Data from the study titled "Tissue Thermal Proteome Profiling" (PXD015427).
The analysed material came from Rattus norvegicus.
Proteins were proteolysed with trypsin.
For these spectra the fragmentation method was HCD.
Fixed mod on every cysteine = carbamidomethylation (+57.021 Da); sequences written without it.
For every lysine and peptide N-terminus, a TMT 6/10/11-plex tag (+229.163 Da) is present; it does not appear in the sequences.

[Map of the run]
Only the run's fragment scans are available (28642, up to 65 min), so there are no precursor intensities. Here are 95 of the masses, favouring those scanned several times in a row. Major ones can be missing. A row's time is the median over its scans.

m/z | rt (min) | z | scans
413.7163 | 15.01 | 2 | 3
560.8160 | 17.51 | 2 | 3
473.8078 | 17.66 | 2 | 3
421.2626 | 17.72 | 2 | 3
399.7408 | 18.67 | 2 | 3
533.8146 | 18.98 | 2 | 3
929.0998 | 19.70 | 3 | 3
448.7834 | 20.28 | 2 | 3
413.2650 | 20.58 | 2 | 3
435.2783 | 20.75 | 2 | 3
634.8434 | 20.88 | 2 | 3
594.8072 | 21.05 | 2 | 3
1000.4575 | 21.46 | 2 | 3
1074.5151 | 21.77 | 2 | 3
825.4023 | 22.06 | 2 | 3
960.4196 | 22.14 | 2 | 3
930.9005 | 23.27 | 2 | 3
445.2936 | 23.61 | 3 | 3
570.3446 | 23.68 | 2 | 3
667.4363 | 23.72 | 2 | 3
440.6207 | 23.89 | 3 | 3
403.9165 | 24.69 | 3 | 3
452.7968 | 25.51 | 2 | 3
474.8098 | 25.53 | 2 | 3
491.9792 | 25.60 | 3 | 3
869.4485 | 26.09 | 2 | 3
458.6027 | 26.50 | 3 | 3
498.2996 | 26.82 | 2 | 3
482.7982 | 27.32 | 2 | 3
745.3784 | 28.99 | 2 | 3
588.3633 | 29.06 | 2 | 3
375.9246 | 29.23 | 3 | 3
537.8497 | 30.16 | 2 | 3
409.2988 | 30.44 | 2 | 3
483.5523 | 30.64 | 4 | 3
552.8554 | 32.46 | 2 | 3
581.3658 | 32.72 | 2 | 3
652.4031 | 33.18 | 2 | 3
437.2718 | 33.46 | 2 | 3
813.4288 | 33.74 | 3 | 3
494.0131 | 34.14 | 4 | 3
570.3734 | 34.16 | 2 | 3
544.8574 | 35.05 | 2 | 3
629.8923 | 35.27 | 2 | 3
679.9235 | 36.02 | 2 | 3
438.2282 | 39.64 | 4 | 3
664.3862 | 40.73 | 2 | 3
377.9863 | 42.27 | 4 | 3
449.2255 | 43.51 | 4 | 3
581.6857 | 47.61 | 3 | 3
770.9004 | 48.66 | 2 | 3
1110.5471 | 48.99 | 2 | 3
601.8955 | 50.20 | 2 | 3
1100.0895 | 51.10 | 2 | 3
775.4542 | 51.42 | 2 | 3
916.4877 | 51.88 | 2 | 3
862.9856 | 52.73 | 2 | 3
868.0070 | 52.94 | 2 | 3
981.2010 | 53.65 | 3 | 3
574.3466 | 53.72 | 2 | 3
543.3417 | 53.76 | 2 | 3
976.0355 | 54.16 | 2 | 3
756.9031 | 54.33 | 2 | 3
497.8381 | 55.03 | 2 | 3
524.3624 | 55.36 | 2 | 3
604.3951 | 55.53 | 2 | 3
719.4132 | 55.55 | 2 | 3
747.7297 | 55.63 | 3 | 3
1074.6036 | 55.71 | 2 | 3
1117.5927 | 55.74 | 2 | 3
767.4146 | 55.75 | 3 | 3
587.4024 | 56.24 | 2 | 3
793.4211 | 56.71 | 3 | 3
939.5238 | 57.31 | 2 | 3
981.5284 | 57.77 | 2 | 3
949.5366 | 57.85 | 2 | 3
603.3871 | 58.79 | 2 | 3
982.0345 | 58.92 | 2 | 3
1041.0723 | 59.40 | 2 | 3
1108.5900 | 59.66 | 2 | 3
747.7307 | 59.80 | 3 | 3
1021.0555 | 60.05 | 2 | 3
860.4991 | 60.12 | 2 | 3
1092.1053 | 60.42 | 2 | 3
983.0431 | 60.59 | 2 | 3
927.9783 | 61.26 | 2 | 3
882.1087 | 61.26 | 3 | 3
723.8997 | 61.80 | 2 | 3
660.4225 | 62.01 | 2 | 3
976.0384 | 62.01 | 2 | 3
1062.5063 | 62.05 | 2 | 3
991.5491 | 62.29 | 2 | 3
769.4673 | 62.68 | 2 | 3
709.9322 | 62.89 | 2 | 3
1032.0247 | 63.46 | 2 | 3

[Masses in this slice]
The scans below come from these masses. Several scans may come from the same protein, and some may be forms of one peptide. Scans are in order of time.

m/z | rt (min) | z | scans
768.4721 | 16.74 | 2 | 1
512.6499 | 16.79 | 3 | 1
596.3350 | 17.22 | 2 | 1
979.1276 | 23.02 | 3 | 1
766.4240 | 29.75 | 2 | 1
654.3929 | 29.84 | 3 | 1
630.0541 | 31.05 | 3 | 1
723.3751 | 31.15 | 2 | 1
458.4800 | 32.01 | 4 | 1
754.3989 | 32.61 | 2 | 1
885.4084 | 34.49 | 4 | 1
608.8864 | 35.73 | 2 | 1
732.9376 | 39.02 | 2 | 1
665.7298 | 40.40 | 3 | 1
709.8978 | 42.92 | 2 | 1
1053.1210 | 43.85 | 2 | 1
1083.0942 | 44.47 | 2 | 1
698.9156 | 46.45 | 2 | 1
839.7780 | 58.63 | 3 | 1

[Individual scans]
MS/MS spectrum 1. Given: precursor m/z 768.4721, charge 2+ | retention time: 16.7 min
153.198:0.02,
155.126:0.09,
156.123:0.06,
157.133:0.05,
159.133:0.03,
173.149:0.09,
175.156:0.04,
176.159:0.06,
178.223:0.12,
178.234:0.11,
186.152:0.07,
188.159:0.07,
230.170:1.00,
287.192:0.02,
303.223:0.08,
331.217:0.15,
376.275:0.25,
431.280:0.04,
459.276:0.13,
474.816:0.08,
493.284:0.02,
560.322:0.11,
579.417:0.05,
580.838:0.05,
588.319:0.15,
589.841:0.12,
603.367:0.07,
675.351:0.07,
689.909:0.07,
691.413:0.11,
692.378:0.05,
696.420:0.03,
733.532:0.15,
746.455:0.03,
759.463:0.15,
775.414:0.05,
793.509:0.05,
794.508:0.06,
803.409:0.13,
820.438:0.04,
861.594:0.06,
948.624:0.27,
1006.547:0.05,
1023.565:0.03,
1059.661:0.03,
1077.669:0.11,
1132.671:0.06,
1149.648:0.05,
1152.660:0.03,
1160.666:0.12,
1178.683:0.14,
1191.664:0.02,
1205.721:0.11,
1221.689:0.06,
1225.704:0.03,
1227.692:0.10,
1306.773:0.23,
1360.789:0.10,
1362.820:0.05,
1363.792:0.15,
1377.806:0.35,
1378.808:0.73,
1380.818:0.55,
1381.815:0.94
Fragment ions:
m/z 230.170: whole tag
m/z 948.624: y4
m/z 376.275: y1
m/z 331.217: b1
m/z 588.319: b3
m/z 759.463: precursor-H2O^2
m/z 733.532: y2
m/z 803.409: b5
m/z 459.276: b2
m/z 1160.666: b6
m/z 1077.669: y5
m/z 1205.721: y6
m/z 560.322: a3
m/z 474.816: y4^2
m/z 303.223: a1
m/z 675.351: b4
m/z 603.367: y6^2
m/z 861.594: y3
m/z 1132.671: a6
m/z 580.838: b6^2
m/z 775.414: a5
m/z 431.280: a2
m/z 1059.661: y5-H2O
Top hit: TQESQKK
Match probability: 0.99
Source protein: RCG33491, isoform CRA_a (Zfp207, A6HHB3)

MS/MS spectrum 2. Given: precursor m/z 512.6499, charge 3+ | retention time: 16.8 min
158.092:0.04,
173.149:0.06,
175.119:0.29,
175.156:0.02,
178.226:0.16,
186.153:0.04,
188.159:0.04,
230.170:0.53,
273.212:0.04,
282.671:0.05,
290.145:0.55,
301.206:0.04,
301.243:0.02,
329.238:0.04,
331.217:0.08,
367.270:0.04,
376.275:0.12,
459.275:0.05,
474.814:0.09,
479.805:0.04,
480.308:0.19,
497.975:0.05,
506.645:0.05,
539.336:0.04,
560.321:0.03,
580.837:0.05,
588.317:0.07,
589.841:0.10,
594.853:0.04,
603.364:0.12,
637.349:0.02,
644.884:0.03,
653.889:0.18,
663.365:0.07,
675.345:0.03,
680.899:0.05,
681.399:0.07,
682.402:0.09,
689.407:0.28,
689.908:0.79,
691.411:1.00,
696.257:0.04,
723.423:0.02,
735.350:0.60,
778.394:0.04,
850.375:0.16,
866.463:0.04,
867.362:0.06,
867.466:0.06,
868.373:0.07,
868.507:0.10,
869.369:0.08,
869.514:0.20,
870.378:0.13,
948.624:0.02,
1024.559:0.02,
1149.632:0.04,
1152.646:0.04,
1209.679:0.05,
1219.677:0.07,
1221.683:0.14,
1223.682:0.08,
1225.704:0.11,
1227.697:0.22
The same neutral mass as scan 1, at another charge and at about the same time. Shared peaks include that scan's b2, b3, b4, b6^2, y1, y4, y4^2 and y6^2.
Fragment ions:
m/z 230.170: whole tag
m/z 603.364: y6^2
m/z 376.275: y1
m/z 474.814: y4^2
m/z 331.217: b1
m/z 588.317: b3
m/z 580.837: b6^2
m/z 506.645: precursor-H2O^3
m/z 459.275: b2
m/z 367.270: y2^2
m/z 594.853: y6-NH3^2
m/z 539.336: y5^2
m/z 675.345: b4
m/z 560.321: a3
m/z 948.624: y4
Top hit: TQESQKK
Match probability: 0.90
Source protein: RCG33491, isoform CRA_a (Zfp207, A6HHB3)

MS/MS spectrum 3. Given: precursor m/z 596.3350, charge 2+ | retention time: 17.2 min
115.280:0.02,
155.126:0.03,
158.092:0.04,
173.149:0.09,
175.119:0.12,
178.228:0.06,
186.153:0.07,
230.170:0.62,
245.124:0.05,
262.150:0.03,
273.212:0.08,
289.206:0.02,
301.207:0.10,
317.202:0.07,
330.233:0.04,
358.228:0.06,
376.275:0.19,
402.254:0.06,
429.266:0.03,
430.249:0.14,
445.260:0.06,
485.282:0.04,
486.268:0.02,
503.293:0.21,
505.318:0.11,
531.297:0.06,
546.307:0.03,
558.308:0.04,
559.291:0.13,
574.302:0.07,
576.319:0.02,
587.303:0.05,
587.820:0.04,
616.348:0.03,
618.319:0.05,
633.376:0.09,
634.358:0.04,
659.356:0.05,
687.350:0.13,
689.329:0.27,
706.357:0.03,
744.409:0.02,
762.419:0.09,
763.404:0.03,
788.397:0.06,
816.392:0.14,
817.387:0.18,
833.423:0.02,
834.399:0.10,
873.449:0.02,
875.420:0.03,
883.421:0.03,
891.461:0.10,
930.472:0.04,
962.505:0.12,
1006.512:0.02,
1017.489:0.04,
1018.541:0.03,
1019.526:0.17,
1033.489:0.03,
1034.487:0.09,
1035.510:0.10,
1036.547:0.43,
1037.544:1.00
Fragment ions:
m/z 230.170: whole tag
m/z 376.275: y1
m/z 816.392: b6
m/z 430.249: b2
m/z 559.291: b3
m/z 301.207: b1
m/z 891.461: y6
m/z 762.419: y5
m/z 633.376: y4
m/z 273.212: a1
m/z 531.297: a3
m/z 788.397: a6
m/z 402.254: a2
m/z 587.820: precursor-NH3^2
m/z 616.348: y4-NH3
m/z 744.409: y5-H2O
m/z 873.449: y6-H2O
Top hit: AEEEAGK
Match probability: 0.80
Source protein: Transmembrane protein 132A (Tmem132a, Q80WF4), if the peptide is right
Likely interfering peptide: SQEDQLSR/2 at m/z 596.31, with y1 175.119, y2 262.150, b2 445.260, y4 503.293, b3 574.302, y5 618.319, b4 689.329, b5 817.387, y7 875.420, b6 930.472

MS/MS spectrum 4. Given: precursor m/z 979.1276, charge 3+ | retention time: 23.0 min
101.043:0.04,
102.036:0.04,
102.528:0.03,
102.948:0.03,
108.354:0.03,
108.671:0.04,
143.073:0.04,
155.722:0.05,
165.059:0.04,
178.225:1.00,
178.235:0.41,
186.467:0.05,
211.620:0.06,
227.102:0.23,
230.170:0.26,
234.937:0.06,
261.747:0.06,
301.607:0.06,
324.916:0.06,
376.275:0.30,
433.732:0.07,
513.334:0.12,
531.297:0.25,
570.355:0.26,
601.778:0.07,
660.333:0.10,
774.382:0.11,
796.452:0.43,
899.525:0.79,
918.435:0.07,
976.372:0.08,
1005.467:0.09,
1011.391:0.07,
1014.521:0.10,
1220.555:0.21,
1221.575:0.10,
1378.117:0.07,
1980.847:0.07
Fragment ions:
m/z 796.452: y5
m/z 376.275: y1
m/z 230.170: whole tag
m/z 570.355: y3
m/z 531.297: b3
m/z 1220.555: b10
m/z 513.334: y2
m/z 774.382: b5
m/z 1014.521: y7
m/z 660.333: b4
m/z 1005.467: b8
m/z 918.435: b7
Top hit: ATEENSGSQSPEVSSSDSMPEGHK
Match probability: 0.90
Source protein: Golgin subfamily A member 5 (Golga5, Q3ZU82)

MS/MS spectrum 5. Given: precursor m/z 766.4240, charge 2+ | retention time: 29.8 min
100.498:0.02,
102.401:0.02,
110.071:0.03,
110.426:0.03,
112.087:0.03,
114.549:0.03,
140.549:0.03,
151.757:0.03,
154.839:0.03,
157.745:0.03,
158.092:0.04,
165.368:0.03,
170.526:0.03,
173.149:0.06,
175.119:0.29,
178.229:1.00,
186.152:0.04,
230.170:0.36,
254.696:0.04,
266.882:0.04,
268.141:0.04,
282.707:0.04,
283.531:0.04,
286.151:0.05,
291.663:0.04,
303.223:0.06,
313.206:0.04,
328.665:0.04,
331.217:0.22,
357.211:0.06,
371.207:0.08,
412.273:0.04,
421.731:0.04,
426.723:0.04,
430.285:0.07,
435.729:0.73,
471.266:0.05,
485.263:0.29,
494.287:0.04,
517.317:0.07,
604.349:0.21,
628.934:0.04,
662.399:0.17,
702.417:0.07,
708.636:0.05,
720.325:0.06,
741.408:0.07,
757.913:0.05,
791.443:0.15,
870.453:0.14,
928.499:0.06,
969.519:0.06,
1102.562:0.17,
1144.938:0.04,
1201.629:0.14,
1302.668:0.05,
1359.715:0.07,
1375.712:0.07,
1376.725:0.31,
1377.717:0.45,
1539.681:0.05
Fragment ions:
m/z 435.729: b6^2
m/z 230.170: whole tag
m/z 175.119: y1
m/z 485.263: b7^2
m/z 331.217: b1
m/z 604.349: b4
m/z 662.399: y5
m/z 1102.562: y9
m/z 791.443: y6
m/z 1201.629: y10
m/z 870.453: b6
m/z 371.207: b5^2
m/z 741.408: b5
m/z 430.285: b2
m/z 517.317: b3
m/z 969.519: b7
m/z 303.223: a1
m/z 928.499: y7
m/z 286.151: y2-NH3
m/z 757.913: precursor-NH3^2
m/z 426.723: b6-H2O^2
m/z 158.092: y1-NH3
m/z 412.273: b2-H2O
m/z 110.071: Imm-H
m/z 112.087: Imm-R-NH3
Top hit: TVSSHEVFLQR
Match probability: 0.99
Source protein: Sorting nexin-5 (Snx5, B1H267)

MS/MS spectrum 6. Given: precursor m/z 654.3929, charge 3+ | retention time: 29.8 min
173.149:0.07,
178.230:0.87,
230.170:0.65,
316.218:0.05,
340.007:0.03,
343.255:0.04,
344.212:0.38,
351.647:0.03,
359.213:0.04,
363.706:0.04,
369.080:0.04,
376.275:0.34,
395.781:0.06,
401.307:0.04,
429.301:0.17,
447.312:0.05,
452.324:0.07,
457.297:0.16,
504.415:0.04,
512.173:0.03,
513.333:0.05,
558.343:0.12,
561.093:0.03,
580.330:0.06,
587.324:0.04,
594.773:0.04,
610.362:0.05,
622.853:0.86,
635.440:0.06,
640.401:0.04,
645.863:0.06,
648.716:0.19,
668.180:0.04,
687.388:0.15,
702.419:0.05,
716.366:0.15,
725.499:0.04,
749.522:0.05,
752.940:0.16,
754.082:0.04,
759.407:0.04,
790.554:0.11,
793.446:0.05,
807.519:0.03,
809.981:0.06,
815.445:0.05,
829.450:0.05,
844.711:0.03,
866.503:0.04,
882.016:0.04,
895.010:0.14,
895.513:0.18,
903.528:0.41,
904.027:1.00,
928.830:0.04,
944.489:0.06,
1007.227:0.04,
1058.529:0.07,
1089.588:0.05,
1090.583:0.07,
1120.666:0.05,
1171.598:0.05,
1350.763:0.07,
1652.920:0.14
Fragment ions:
m/z 230.170: whole tag
m/z 344.212: b1
m/z 376.275: y1
m/z 648.716: precursor-NH3^3
m/z 429.301: a2
m/z 457.297: b2
m/z 752.940: y9^2
m/z 687.388: b4
m/z 558.343: b3
m/z 790.554: y3
m/z 452.324: y4^2
m/z 1058.529: b7
m/z 944.489: b6
m/z 395.781: y3^2
m/z 793.446: b10^2
m/z 316.218: a1
m/z 815.445: b5
m/z 702.419: y8^2
Top hit: NITEQENLGKK
Match probability: 0.99
Source protein: Intraflagellar transport protein 81 homolog (Ift81, P83829)

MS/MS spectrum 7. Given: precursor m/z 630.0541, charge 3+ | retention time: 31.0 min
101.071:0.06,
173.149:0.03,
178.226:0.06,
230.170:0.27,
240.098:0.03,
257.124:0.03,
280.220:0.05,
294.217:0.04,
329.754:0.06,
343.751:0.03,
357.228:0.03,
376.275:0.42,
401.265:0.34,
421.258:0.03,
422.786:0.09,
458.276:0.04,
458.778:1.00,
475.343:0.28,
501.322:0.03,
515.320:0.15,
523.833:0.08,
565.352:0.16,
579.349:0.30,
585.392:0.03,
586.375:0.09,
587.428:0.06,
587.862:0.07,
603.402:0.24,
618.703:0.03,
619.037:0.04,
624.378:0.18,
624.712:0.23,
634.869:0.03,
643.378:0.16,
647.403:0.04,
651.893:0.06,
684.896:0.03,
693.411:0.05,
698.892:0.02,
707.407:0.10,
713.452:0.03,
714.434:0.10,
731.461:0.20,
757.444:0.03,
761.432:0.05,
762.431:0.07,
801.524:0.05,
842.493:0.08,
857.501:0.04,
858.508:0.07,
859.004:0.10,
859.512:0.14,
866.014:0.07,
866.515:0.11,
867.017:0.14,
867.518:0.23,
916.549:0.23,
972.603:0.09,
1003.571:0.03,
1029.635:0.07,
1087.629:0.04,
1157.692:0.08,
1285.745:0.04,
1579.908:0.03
Fragment ions:
m/z 458.778: b4^2
m/z 376.275: y1
m/z 401.265: b3^2
m/z 579.349: b6^2
m/z 475.343: y2
m/z 230.170: whole tag
m/z 603.402: y3
m/z 624.712: precursor-NH3^3 iso1
m/z 916.549: b4
m/z 731.461: y4
m/z 624.378: precursor-NH3^3
m/z 643.378: b7^2
m/z 515.320: b5^2
m/z 859.512: y5
m/z 714.434: y4-NH3
m/z 707.407: b8^2
m/z 586.375: y3-NH3
m/z 972.603: y6
m/z 842.493: y5-NH3
m/z 1157.692: b6
m/z 1029.635: b5
m/z 587.428: b1
m/z 101.071: Imm-Q
m/z 801.524: b3
m/z 294.217: b1^2
m/z 1087.629: y7
m/z 1285.745: b7
m/z 585.392: y3-H2O
m/z 257.124: QQ internal
m/z 343.751: b2^2
m/z 634.869: b7-NH3^2
m/z 713.452: y4-H2O
m/z 698.892: b8-NH3^2
Top hit: KVDDLQQQVK
Match probability: 0.99
Source protein: Golgin subfamily A member 5 (Golga5, Q3ZU82)

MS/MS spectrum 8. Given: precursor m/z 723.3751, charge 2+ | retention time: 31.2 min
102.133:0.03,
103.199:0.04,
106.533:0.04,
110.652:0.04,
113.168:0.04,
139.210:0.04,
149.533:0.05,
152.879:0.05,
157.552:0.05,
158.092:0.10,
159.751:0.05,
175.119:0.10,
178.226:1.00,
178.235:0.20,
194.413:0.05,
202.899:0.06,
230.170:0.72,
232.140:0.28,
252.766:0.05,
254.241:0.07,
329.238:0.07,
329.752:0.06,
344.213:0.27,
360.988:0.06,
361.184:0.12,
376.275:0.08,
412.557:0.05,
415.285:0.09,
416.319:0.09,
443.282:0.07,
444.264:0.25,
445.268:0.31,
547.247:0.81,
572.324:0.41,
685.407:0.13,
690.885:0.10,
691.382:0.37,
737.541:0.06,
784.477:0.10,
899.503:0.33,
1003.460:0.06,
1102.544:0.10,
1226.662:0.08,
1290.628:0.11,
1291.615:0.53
Fragment ions:
m/z 547.247: y5
m/z 230.170: whole tag
m/z 572.324: b3
m/z 899.503: b6
m/z 232.140: y2
m/z 344.213: b1
m/z 685.407: b4
m/z 361.184: y3
m/z 784.477: b5
m/z 175.119: y1
m/z 158.092: y1-NH3
m/z 1102.544: y10
m/z 415.285: a2
m/z 443.282: b2
m/z 1003.460: y9
Top hit: NVELVDGEEGR
Match probability: 0.99
Source protein: Hexokinase-2 (Hk2, P27881)

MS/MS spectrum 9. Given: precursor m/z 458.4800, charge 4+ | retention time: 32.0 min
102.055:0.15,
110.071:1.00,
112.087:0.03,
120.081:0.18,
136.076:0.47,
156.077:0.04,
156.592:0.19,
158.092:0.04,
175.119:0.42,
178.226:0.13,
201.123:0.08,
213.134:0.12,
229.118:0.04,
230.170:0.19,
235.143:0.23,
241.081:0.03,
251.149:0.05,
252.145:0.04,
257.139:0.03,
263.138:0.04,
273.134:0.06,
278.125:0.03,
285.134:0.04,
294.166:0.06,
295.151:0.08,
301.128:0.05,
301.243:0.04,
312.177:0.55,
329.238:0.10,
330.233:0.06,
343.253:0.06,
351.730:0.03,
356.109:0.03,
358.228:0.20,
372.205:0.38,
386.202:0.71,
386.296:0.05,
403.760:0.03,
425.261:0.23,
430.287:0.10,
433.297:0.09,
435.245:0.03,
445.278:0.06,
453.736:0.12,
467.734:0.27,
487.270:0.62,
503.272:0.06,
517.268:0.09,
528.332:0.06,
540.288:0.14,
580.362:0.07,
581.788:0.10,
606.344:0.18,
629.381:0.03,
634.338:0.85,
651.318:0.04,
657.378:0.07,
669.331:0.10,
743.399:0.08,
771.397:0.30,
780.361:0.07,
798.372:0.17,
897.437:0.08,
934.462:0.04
Fragment ions:
m/z 110.071: Imm-H
m/z 634.338: b3
m/z 386.202: b4^2
m/z 487.270: b2
m/z 312.177: y2
m/z 136.076: Imm-Y
m/z 175.119: y1
m/z 771.397: b4
m/z 467.734: b5^2
m/z 425.261: y3
m/z 235.143: YV-CO internal
m/z 358.228: b1
m/z 230.170: whole tag
m/z 156.592: y2^2
m/z 606.344: a3
m/z 120.081: Imm-F
m/z 798.372: y6
m/z 102.055: Imm-E
m/z 540.288: y4
m/z 213.134: y3^2
m/z 669.331: y5
m/z 581.788: b7^2
m/z 517.268: b6^2
m/z 295.151: y2-NH3
m/z 897.437: y7
m/z 743.399: a4
m/z 201.123: VE-CO internal
m/z 780.361: y6-H2O
m/z 330.233: a1
m/z 294.166: y2-H2O
m/z 273.134: HY-CO internal
m/z 301.128: HY internal
m/z 251.149: LH internal
m/z 158.092: y1-NH3
m/z 934.462: b5
m/z 651.318: y5-H2O
m/z 229.118: VE internal
m/z 263.138: YV internal
m/z 285.134: FH internal
m/z 257.139: FH-CO internal
m/z 112.087: Imm-R-NH3
Top hit: QEFHYVEEDLHR
Match probability: 0.99
Source protein: Golgin subfamily A member 5 (Golga5, Q3ZU82)

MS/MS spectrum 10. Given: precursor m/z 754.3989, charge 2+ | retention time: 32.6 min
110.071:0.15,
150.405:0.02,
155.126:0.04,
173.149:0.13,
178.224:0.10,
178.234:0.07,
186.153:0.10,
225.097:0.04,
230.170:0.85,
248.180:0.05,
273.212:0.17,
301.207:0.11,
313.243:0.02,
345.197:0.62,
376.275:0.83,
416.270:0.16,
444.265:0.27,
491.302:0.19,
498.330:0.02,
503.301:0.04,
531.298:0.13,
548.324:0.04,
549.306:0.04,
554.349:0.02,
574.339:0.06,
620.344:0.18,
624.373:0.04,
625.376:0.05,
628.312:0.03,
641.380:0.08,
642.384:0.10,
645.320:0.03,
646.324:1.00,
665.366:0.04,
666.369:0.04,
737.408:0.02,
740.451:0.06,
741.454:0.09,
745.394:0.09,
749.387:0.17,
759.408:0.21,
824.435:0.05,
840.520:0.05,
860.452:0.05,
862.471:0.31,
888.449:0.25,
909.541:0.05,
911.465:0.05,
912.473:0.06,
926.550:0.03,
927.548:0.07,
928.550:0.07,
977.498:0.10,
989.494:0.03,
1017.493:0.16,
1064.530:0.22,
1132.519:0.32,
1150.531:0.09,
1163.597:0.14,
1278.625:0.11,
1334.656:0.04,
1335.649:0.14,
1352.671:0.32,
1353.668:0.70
Fragment ions:
m/z 646.324: b4
m/z 230.170: whole tag
m/z 376.275: y1
m/z 345.197: b1
m/z 1132.519: b8
m/z 862.471: y5
m/z 444.265: b2
m/z 888.449: b6
m/z 1064.530: y7
m/z 759.408: b5
m/z 491.302: y2
m/z 620.344: y3
m/z 749.387: y4
m/z 416.270: a2
m/z 1017.493: b7
m/z 1163.597: y8
m/z 531.298: b3
m/z 977.498: y6
m/z 745.394: precursor-H2O^2
m/z 860.452: a6
m/z 503.301: a3
m/z 989.494: a7
m/z 628.312: b4-H2O
Top hit: DVSDIEEDK
Match probability: 0.99
Source protein: Hexokinase-2 (Hk2, P27881)

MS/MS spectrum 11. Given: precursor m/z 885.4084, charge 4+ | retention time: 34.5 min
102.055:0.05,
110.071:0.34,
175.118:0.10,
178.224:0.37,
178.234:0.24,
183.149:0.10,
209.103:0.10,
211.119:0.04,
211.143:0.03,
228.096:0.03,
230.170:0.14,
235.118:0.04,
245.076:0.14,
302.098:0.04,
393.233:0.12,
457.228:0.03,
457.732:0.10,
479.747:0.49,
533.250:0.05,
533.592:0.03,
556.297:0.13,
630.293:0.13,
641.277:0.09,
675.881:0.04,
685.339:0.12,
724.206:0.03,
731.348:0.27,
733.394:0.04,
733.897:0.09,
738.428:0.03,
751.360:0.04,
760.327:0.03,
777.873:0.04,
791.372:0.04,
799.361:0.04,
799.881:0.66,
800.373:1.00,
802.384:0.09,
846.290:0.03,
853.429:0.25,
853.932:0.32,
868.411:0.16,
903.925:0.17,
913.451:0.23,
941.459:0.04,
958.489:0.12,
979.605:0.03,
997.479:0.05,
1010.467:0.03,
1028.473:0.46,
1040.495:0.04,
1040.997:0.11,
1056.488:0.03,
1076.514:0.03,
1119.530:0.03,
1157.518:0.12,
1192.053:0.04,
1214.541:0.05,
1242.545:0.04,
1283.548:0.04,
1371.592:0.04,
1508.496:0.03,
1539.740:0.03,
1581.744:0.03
Fragment ions:
m/z 800.373: b4
m/z 799.881: y14^2
m/z 479.747: y8^2
m/z 1028.473: b6
m/z 110.071: Imm-H
m/z 731.348: y6
m/z 913.451: b5
m/z 903.925: y16^2
m/z 868.411: y15^2
m/z 230.170: whole tag
m/z 245.076: ED internal
m/z 556.297: b2
m/z 630.293: y11^2
m/z 393.233: b1
m/z 1157.518: b7
m/z 958.489: y8
m/z 685.339: b3
m/z 175.118: y1
m/z 209.103: AH internal
m/z 183.149: PL-CO internal
m/z 641.277: PLEGED internal
m/z 102.055: Imm-E
m/z 1214.541: b8
m/z 533.250: y4
m/z 235.118: HP internal
m/z 941.459: y8-NH3
m/z 1040.495: y19^2
m/z 302.098: DEG internal
m/z 751.360: y13^2
m/z 791.372: y14-NH3^2
m/z 1283.548: b9-H2O
m/z 1242.545: y11-NH3
m/z 1371.592: y12-NH3
m/z 1010.467: b6-H2O
m/z 1581.744: y14-NH3
m/z 533.592: y14^3
m/z 1119.530: y21^2
m/z 1056.488: y9-NH3
m/z 211.143: PL internal
Top hit: YYEDLDEGSSASSVAHPLEGEDARPTPTCR
Match probability: 0.99
Source protein: Nucleoporin 214 (Nup214, D4ACK1)

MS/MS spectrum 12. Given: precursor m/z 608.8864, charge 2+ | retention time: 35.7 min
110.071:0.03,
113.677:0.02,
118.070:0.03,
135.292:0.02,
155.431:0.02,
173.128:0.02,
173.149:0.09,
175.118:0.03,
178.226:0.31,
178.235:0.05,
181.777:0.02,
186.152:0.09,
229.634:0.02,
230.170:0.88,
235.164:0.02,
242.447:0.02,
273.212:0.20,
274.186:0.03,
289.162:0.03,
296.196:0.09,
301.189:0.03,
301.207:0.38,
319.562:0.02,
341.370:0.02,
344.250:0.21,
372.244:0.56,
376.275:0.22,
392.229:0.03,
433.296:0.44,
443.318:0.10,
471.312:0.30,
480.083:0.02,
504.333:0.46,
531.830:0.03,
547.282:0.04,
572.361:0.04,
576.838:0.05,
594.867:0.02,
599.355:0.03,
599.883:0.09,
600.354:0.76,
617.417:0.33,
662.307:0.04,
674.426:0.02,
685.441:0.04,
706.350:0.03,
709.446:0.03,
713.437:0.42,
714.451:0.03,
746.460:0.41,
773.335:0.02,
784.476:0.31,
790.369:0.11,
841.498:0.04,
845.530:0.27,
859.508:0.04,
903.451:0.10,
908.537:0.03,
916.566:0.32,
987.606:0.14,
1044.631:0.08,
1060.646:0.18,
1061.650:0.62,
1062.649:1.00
Fragment ions:
m/z 230.170: whole tag
m/z 600.354: b4
m/z 372.244: b2
m/z 504.333: y3
m/z 433.296: y2
m/z 713.437: b5
m/z 746.460: y5
m/z 301.207: b1
m/z 617.417: y4
m/z 916.566: y7
m/z 784.476: b6
m/z 471.312: b3
m/z 845.530: y6
m/z 376.275: y1
m/z 344.250: a2
m/z 273.212: a1
m/z 443.318: a3
m/z 599.883: precursor-H2O^2
m/z 841.498: b7
m/z 685.441: a5
m/z 572.361: a4
Top hit: AAVELAGK
Match probability: 0.99
Source protein: Glycerate kinase (Glyctk, Q0VGK3)

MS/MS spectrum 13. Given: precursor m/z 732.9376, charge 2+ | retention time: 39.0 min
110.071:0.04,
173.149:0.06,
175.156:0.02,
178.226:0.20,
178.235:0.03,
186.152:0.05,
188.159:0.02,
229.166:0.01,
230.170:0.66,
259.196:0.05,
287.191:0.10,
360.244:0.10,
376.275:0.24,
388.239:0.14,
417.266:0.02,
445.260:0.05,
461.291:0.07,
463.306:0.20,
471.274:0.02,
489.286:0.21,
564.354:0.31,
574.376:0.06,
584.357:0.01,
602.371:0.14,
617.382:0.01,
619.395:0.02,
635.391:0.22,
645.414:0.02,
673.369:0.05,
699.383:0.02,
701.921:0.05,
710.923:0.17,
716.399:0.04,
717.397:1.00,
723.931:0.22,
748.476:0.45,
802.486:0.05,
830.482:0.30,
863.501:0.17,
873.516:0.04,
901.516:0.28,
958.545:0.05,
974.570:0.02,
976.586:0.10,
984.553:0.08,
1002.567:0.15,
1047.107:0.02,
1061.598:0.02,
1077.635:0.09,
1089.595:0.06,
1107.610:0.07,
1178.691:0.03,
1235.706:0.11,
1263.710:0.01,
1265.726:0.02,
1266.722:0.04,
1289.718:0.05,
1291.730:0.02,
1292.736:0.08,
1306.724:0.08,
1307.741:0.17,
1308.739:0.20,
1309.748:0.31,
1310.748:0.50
Fragment ions:
m/z 717.397: b5
m/z 230.170: whole tag
m/z 748.476: y5
m/z 564.354: y3
m/z 830.482: b6
m/z 901.516: b7
m/z 376.275: y1
m/z 723.931: precursor-H2O^2
m/z 635.391: y4
m/z 489.286: b3
m/z 463.306: y2
m/z 863.501: y6
m/z 1002.567: b8
m/z 602.371: b4
m/z 388.239: b2
m/z 360.244: a2
m/z 287.191: b1
m/z 976.586: y7
m/z 1077.635: y8
m/z 984.553: b8-H2O
m/z 461.291: a3
m/z 574.376: a4
m/z 1089.595: b9
m/z 802.486: a6
m/z 259.196: a1
m/z 1178.691: y9
m/z 699.383: b5-H2O
m/z 1061.598: a9
m/z 471.274: b3-H2O
m/z 974.570: a8
m/z 584.357: b4-H2O
m/z 617.382: y4-H2O
Top hit: GTTLDLATSK
Match probability: 0.99
Source protein: Protein deacetylase HDAC6 (Hdac6, A0A8I6GM68)

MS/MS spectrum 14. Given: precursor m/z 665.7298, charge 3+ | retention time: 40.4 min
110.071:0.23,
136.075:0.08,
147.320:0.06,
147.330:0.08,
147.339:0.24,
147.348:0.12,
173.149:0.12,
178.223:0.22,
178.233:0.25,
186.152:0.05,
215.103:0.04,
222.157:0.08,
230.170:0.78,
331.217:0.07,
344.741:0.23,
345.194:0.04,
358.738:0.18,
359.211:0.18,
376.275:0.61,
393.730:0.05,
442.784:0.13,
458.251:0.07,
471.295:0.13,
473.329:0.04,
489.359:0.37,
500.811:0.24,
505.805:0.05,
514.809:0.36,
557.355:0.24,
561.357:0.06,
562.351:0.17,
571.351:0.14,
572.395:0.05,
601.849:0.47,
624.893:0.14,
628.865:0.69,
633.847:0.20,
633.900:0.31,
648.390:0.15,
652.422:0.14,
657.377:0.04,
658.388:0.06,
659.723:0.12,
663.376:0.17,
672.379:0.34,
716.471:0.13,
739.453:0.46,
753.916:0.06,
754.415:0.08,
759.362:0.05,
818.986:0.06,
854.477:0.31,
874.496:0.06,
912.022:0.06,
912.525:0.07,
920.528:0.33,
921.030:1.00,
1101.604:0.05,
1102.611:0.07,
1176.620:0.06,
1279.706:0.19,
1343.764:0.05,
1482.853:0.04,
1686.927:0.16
Fragment ions:
m/z 230.170: whole tag
m/z 628.865: b8^2
m/z 376.275: y1
m/z 739.453: y4
m/z 489.359: y2
m/z 514.809: b6^2
m/z 672.379: b9^2
m/z 854.477: y5
m/z 1279.706: y10
m/z 358.738: b2^2
m/z 359.211: b1
m/z 562.351: b7-H2O^2
m/z 663.376: b9-H2O^2
m/z 571.351: b7^2
m/z 652.422: y3
m/z 442.784: b4^2
m/z 471.295: b5^2
m/z 716.471: b2
m/z 659.723: precursor-H2O^3
m/z 754.415: b10^2 iso1
m/z 136.075: Imm-Y
m/z 331.217: a1
m/z 753.916: b10^2
m/z 818.986: y11^2
m/z 505.805: b6-H2O^2
m/z 1343.764: b9
Top hit: EKPAGSIDSYLK
Match probability: 0.99
Source protein: SBF1/SBF2 domain-containing protein (6430548M08Rikl, A6IZL7)

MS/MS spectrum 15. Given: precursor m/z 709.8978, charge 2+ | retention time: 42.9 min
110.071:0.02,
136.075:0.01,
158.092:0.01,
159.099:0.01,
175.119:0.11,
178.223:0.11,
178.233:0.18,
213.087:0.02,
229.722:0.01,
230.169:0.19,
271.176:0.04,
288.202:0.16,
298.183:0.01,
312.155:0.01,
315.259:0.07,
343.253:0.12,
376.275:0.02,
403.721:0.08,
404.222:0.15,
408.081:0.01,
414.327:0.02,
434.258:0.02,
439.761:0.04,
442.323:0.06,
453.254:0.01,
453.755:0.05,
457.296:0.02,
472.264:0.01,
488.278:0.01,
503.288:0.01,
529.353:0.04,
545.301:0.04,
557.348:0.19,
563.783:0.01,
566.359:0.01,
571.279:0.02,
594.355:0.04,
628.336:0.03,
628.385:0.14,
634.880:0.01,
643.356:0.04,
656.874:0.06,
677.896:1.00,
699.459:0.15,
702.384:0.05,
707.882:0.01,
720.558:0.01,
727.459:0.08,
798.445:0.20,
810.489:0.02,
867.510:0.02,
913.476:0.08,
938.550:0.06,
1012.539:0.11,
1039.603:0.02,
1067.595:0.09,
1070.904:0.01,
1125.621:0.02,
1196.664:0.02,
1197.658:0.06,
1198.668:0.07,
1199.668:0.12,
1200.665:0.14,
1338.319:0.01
Fragment ions:
m/z 677.896: precursor-CH4SO^2
m/z 798.445: y8-CH4SO
m/z 557.348: b3
m/z 230.169: whole tag
m/z 288.202: y2
m/z 699.459: a5
m/z 628.385: b4
m/z 343.253: b1
m/z 175.119: y1
m/z 1012.539: y10-CH4SO
m/z 1067.595: b9-CH4SO
m/z 913.476: y9-CH4SO
m/z 727.459: b5
m/z 315.259: a1
m/z 442.323: b2
m/z 938.550: b8-CH4SO
m/z 545.301: y5
m/z 271.176: y2-NH3
m/z 529.353: a3
m/z 628.336: y6-CH4SO
m/z 867.510: b7-CH4SO
m/z 414.327: a2
m/z 810.489: b6-CH4SO
m/z 488.278: y4
m/z 158.092: y1-NH3
Top hit: LVDAVM[Oxidation]GAEIR
Match probability: 0.99
Source protein: Protein deacetylase HDAC6 (Hdac6, A0A8I6GM68)

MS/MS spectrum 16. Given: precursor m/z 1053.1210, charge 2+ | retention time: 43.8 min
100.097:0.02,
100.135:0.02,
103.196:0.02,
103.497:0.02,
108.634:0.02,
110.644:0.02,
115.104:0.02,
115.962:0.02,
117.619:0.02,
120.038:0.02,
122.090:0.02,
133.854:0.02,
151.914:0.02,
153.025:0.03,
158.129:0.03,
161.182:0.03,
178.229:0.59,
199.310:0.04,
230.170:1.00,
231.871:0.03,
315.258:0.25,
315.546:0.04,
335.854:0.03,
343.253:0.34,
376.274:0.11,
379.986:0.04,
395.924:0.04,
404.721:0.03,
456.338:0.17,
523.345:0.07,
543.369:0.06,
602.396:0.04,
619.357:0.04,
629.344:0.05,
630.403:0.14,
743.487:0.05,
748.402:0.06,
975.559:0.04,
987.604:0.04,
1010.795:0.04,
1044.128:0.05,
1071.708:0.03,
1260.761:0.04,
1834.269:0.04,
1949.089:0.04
Fragment ions:
m/z 230.170: whole tag
m/z 343.253: b1
m/z 315.258: a1
m/z 456.338: b2
m/z 630.403: b4
m/z 376.274: y1
m/z 748.402: y4
m/z 543.369: b3
m/z 743.487: b5
m/z 619.357: y3
Top hit: IISSIEQKEENK
Match probability: 0.99
Source protein: 14-3-3 protein epsilon (Ywhae, P62260)

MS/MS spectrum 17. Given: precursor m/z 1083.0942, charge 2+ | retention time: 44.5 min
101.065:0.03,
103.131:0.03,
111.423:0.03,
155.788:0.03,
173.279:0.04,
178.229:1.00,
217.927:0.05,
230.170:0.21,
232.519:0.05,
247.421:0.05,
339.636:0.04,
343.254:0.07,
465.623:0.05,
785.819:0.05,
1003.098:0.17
Fragment ions: nothing assigned
Top hit: unassigned

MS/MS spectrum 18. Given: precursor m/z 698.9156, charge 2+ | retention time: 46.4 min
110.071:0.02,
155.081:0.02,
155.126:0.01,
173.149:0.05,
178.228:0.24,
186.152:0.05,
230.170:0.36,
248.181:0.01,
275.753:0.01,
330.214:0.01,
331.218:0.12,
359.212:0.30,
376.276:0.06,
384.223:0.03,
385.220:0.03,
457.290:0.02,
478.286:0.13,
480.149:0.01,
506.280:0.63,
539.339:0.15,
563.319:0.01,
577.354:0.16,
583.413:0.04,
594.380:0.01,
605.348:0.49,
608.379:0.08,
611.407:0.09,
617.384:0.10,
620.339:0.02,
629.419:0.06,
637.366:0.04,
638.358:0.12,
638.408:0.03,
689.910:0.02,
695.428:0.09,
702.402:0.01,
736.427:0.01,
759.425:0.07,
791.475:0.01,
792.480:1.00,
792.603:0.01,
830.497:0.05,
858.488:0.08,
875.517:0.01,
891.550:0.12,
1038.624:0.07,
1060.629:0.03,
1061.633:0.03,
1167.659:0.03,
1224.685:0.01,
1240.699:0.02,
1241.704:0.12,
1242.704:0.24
Fragment ions:
m/z 792.480: y5
m/z 506.280: b2
m/z 605.348: b3
m/z 230.170: whole tag
m/z 359.212: b1
m/z 577.354: a3
m/z 539.339: y2
m/z 478.286: a2
m/z 331.218: a1
m/z 891.550: y6
m/z 611.407: PGVK internal
m/z 695.428: y4
m/z 608.379: b7^2
m/z 858.488: b6
m/z 759.425: b5
m/z 1038.624: y7
m/z 830.497: a6
m/z 638.408: y3
m/z 155.081: PG internal
m/z 689.910: precursor-H2O^2
m/z 702.402: b4
Top hit: EFVPGVKY
Match probability: 0.99
Source protein: Polyadenylate-binding protein-interacting protein 2 (Paip2, Q6AXZ0)

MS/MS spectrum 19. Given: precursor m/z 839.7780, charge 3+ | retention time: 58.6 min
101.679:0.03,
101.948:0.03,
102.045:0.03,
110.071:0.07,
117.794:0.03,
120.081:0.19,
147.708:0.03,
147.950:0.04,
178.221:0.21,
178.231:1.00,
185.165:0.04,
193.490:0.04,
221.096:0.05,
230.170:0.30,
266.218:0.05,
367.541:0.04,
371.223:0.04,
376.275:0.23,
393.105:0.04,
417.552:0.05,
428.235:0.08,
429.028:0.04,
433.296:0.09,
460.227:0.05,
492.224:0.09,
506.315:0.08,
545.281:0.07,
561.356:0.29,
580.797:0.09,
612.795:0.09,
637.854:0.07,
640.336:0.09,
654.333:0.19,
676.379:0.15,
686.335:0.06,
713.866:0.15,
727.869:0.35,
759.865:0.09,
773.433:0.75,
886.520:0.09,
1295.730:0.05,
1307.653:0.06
Fragment ions:
m/z 773.433: y5
m/z 230.170: whole tag
m/z 561.356: y3
m/z 376.275: y1
m/z 120.081: Imm-F
m/z 676.379: y4
m/z 886.520: y6
m/z 759.865: b11^2
m/z 433.296: y2
m/z 612.795: b9^2
m/z 428.235: b2-CH4SO
m/z 686.335: b10^2
m/z 1307.653: b10-CH4SO
Top hit: M[Oxidation]DYRGDAVAFFILPDQGK
Match probability: 0.99
Source protein: Serpin family A member 4 (Serpina4, A0ABK0LIE8)

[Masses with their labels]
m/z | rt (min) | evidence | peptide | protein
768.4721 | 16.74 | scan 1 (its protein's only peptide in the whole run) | TQESQKK | Zfp207 (rests on one peptide)
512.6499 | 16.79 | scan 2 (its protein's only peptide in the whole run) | TQESQKK | Zfp207 (rests on one peptide)
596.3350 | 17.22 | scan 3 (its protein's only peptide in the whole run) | AEEEAGK (uncertain) | Tmem132a, if the peptide is right (rests on one peptide)
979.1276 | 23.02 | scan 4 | ATEENSGSQSPEVSSSDSMPEGHK | Golga5
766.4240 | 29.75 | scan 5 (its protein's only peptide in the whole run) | TVSSHEVFLQR | Snx5 (rests on one peptide)
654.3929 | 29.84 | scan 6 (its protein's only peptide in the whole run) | NITEQENLGKK | Ift81 (rests on one peptide)
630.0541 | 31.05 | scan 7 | KVDDLQQQVK | Golga5
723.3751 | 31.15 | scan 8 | NVELVDGEEGR | Hk2
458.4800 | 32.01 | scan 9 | QEFHYVEEDLHR | Golga5
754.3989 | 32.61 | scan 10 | DVSDIEEDK | Hk2
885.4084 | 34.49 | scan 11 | YYEDLDEGSSASSVAHPLEGEDARPTPTCR | Nup214
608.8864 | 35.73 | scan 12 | AAVELAGK | Glyctk
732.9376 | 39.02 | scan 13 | GTTLDLATSK | Hdac6
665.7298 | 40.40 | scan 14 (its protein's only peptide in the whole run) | EKPAGSIDSYLK | SBF1/SBF2 domain-containing protein (A6IZL7) (rests on one peptide)
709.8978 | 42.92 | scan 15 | LVDAVM[Oxidation]GAEIR | Hdac6
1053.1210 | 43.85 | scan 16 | IISSIEQKEENK | Ywhae
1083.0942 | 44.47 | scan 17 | unassigned | -
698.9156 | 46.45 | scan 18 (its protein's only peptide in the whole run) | EFVPGVKY | Paip2 (rests on one peptide)
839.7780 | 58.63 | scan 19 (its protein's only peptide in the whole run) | M[Oxidation]DYRGDAVAFFILPDQGK | Serpina4 (rests on one peptide)

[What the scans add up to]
- Scans 4, 7 and 9: 3 peptides of Golgin subfamily A member 5 (Golga5, Q3ZU82). These scans cover residues 170-193, 403-412 and 537-548 of its 728 residues.
- Scans 8 and 10: 2 peptides of Hexokinase-2 (Hk2, P27881). These scans cover residues 338-346 and 692-702 of its 917 residues.
- Scans 13 and 15: 2 peptides of Protein deacetylase HDAC6 (Hdac6, A0A8I6GM68). These scans cover residues 193-203 and 947-956 of its 1183 residues.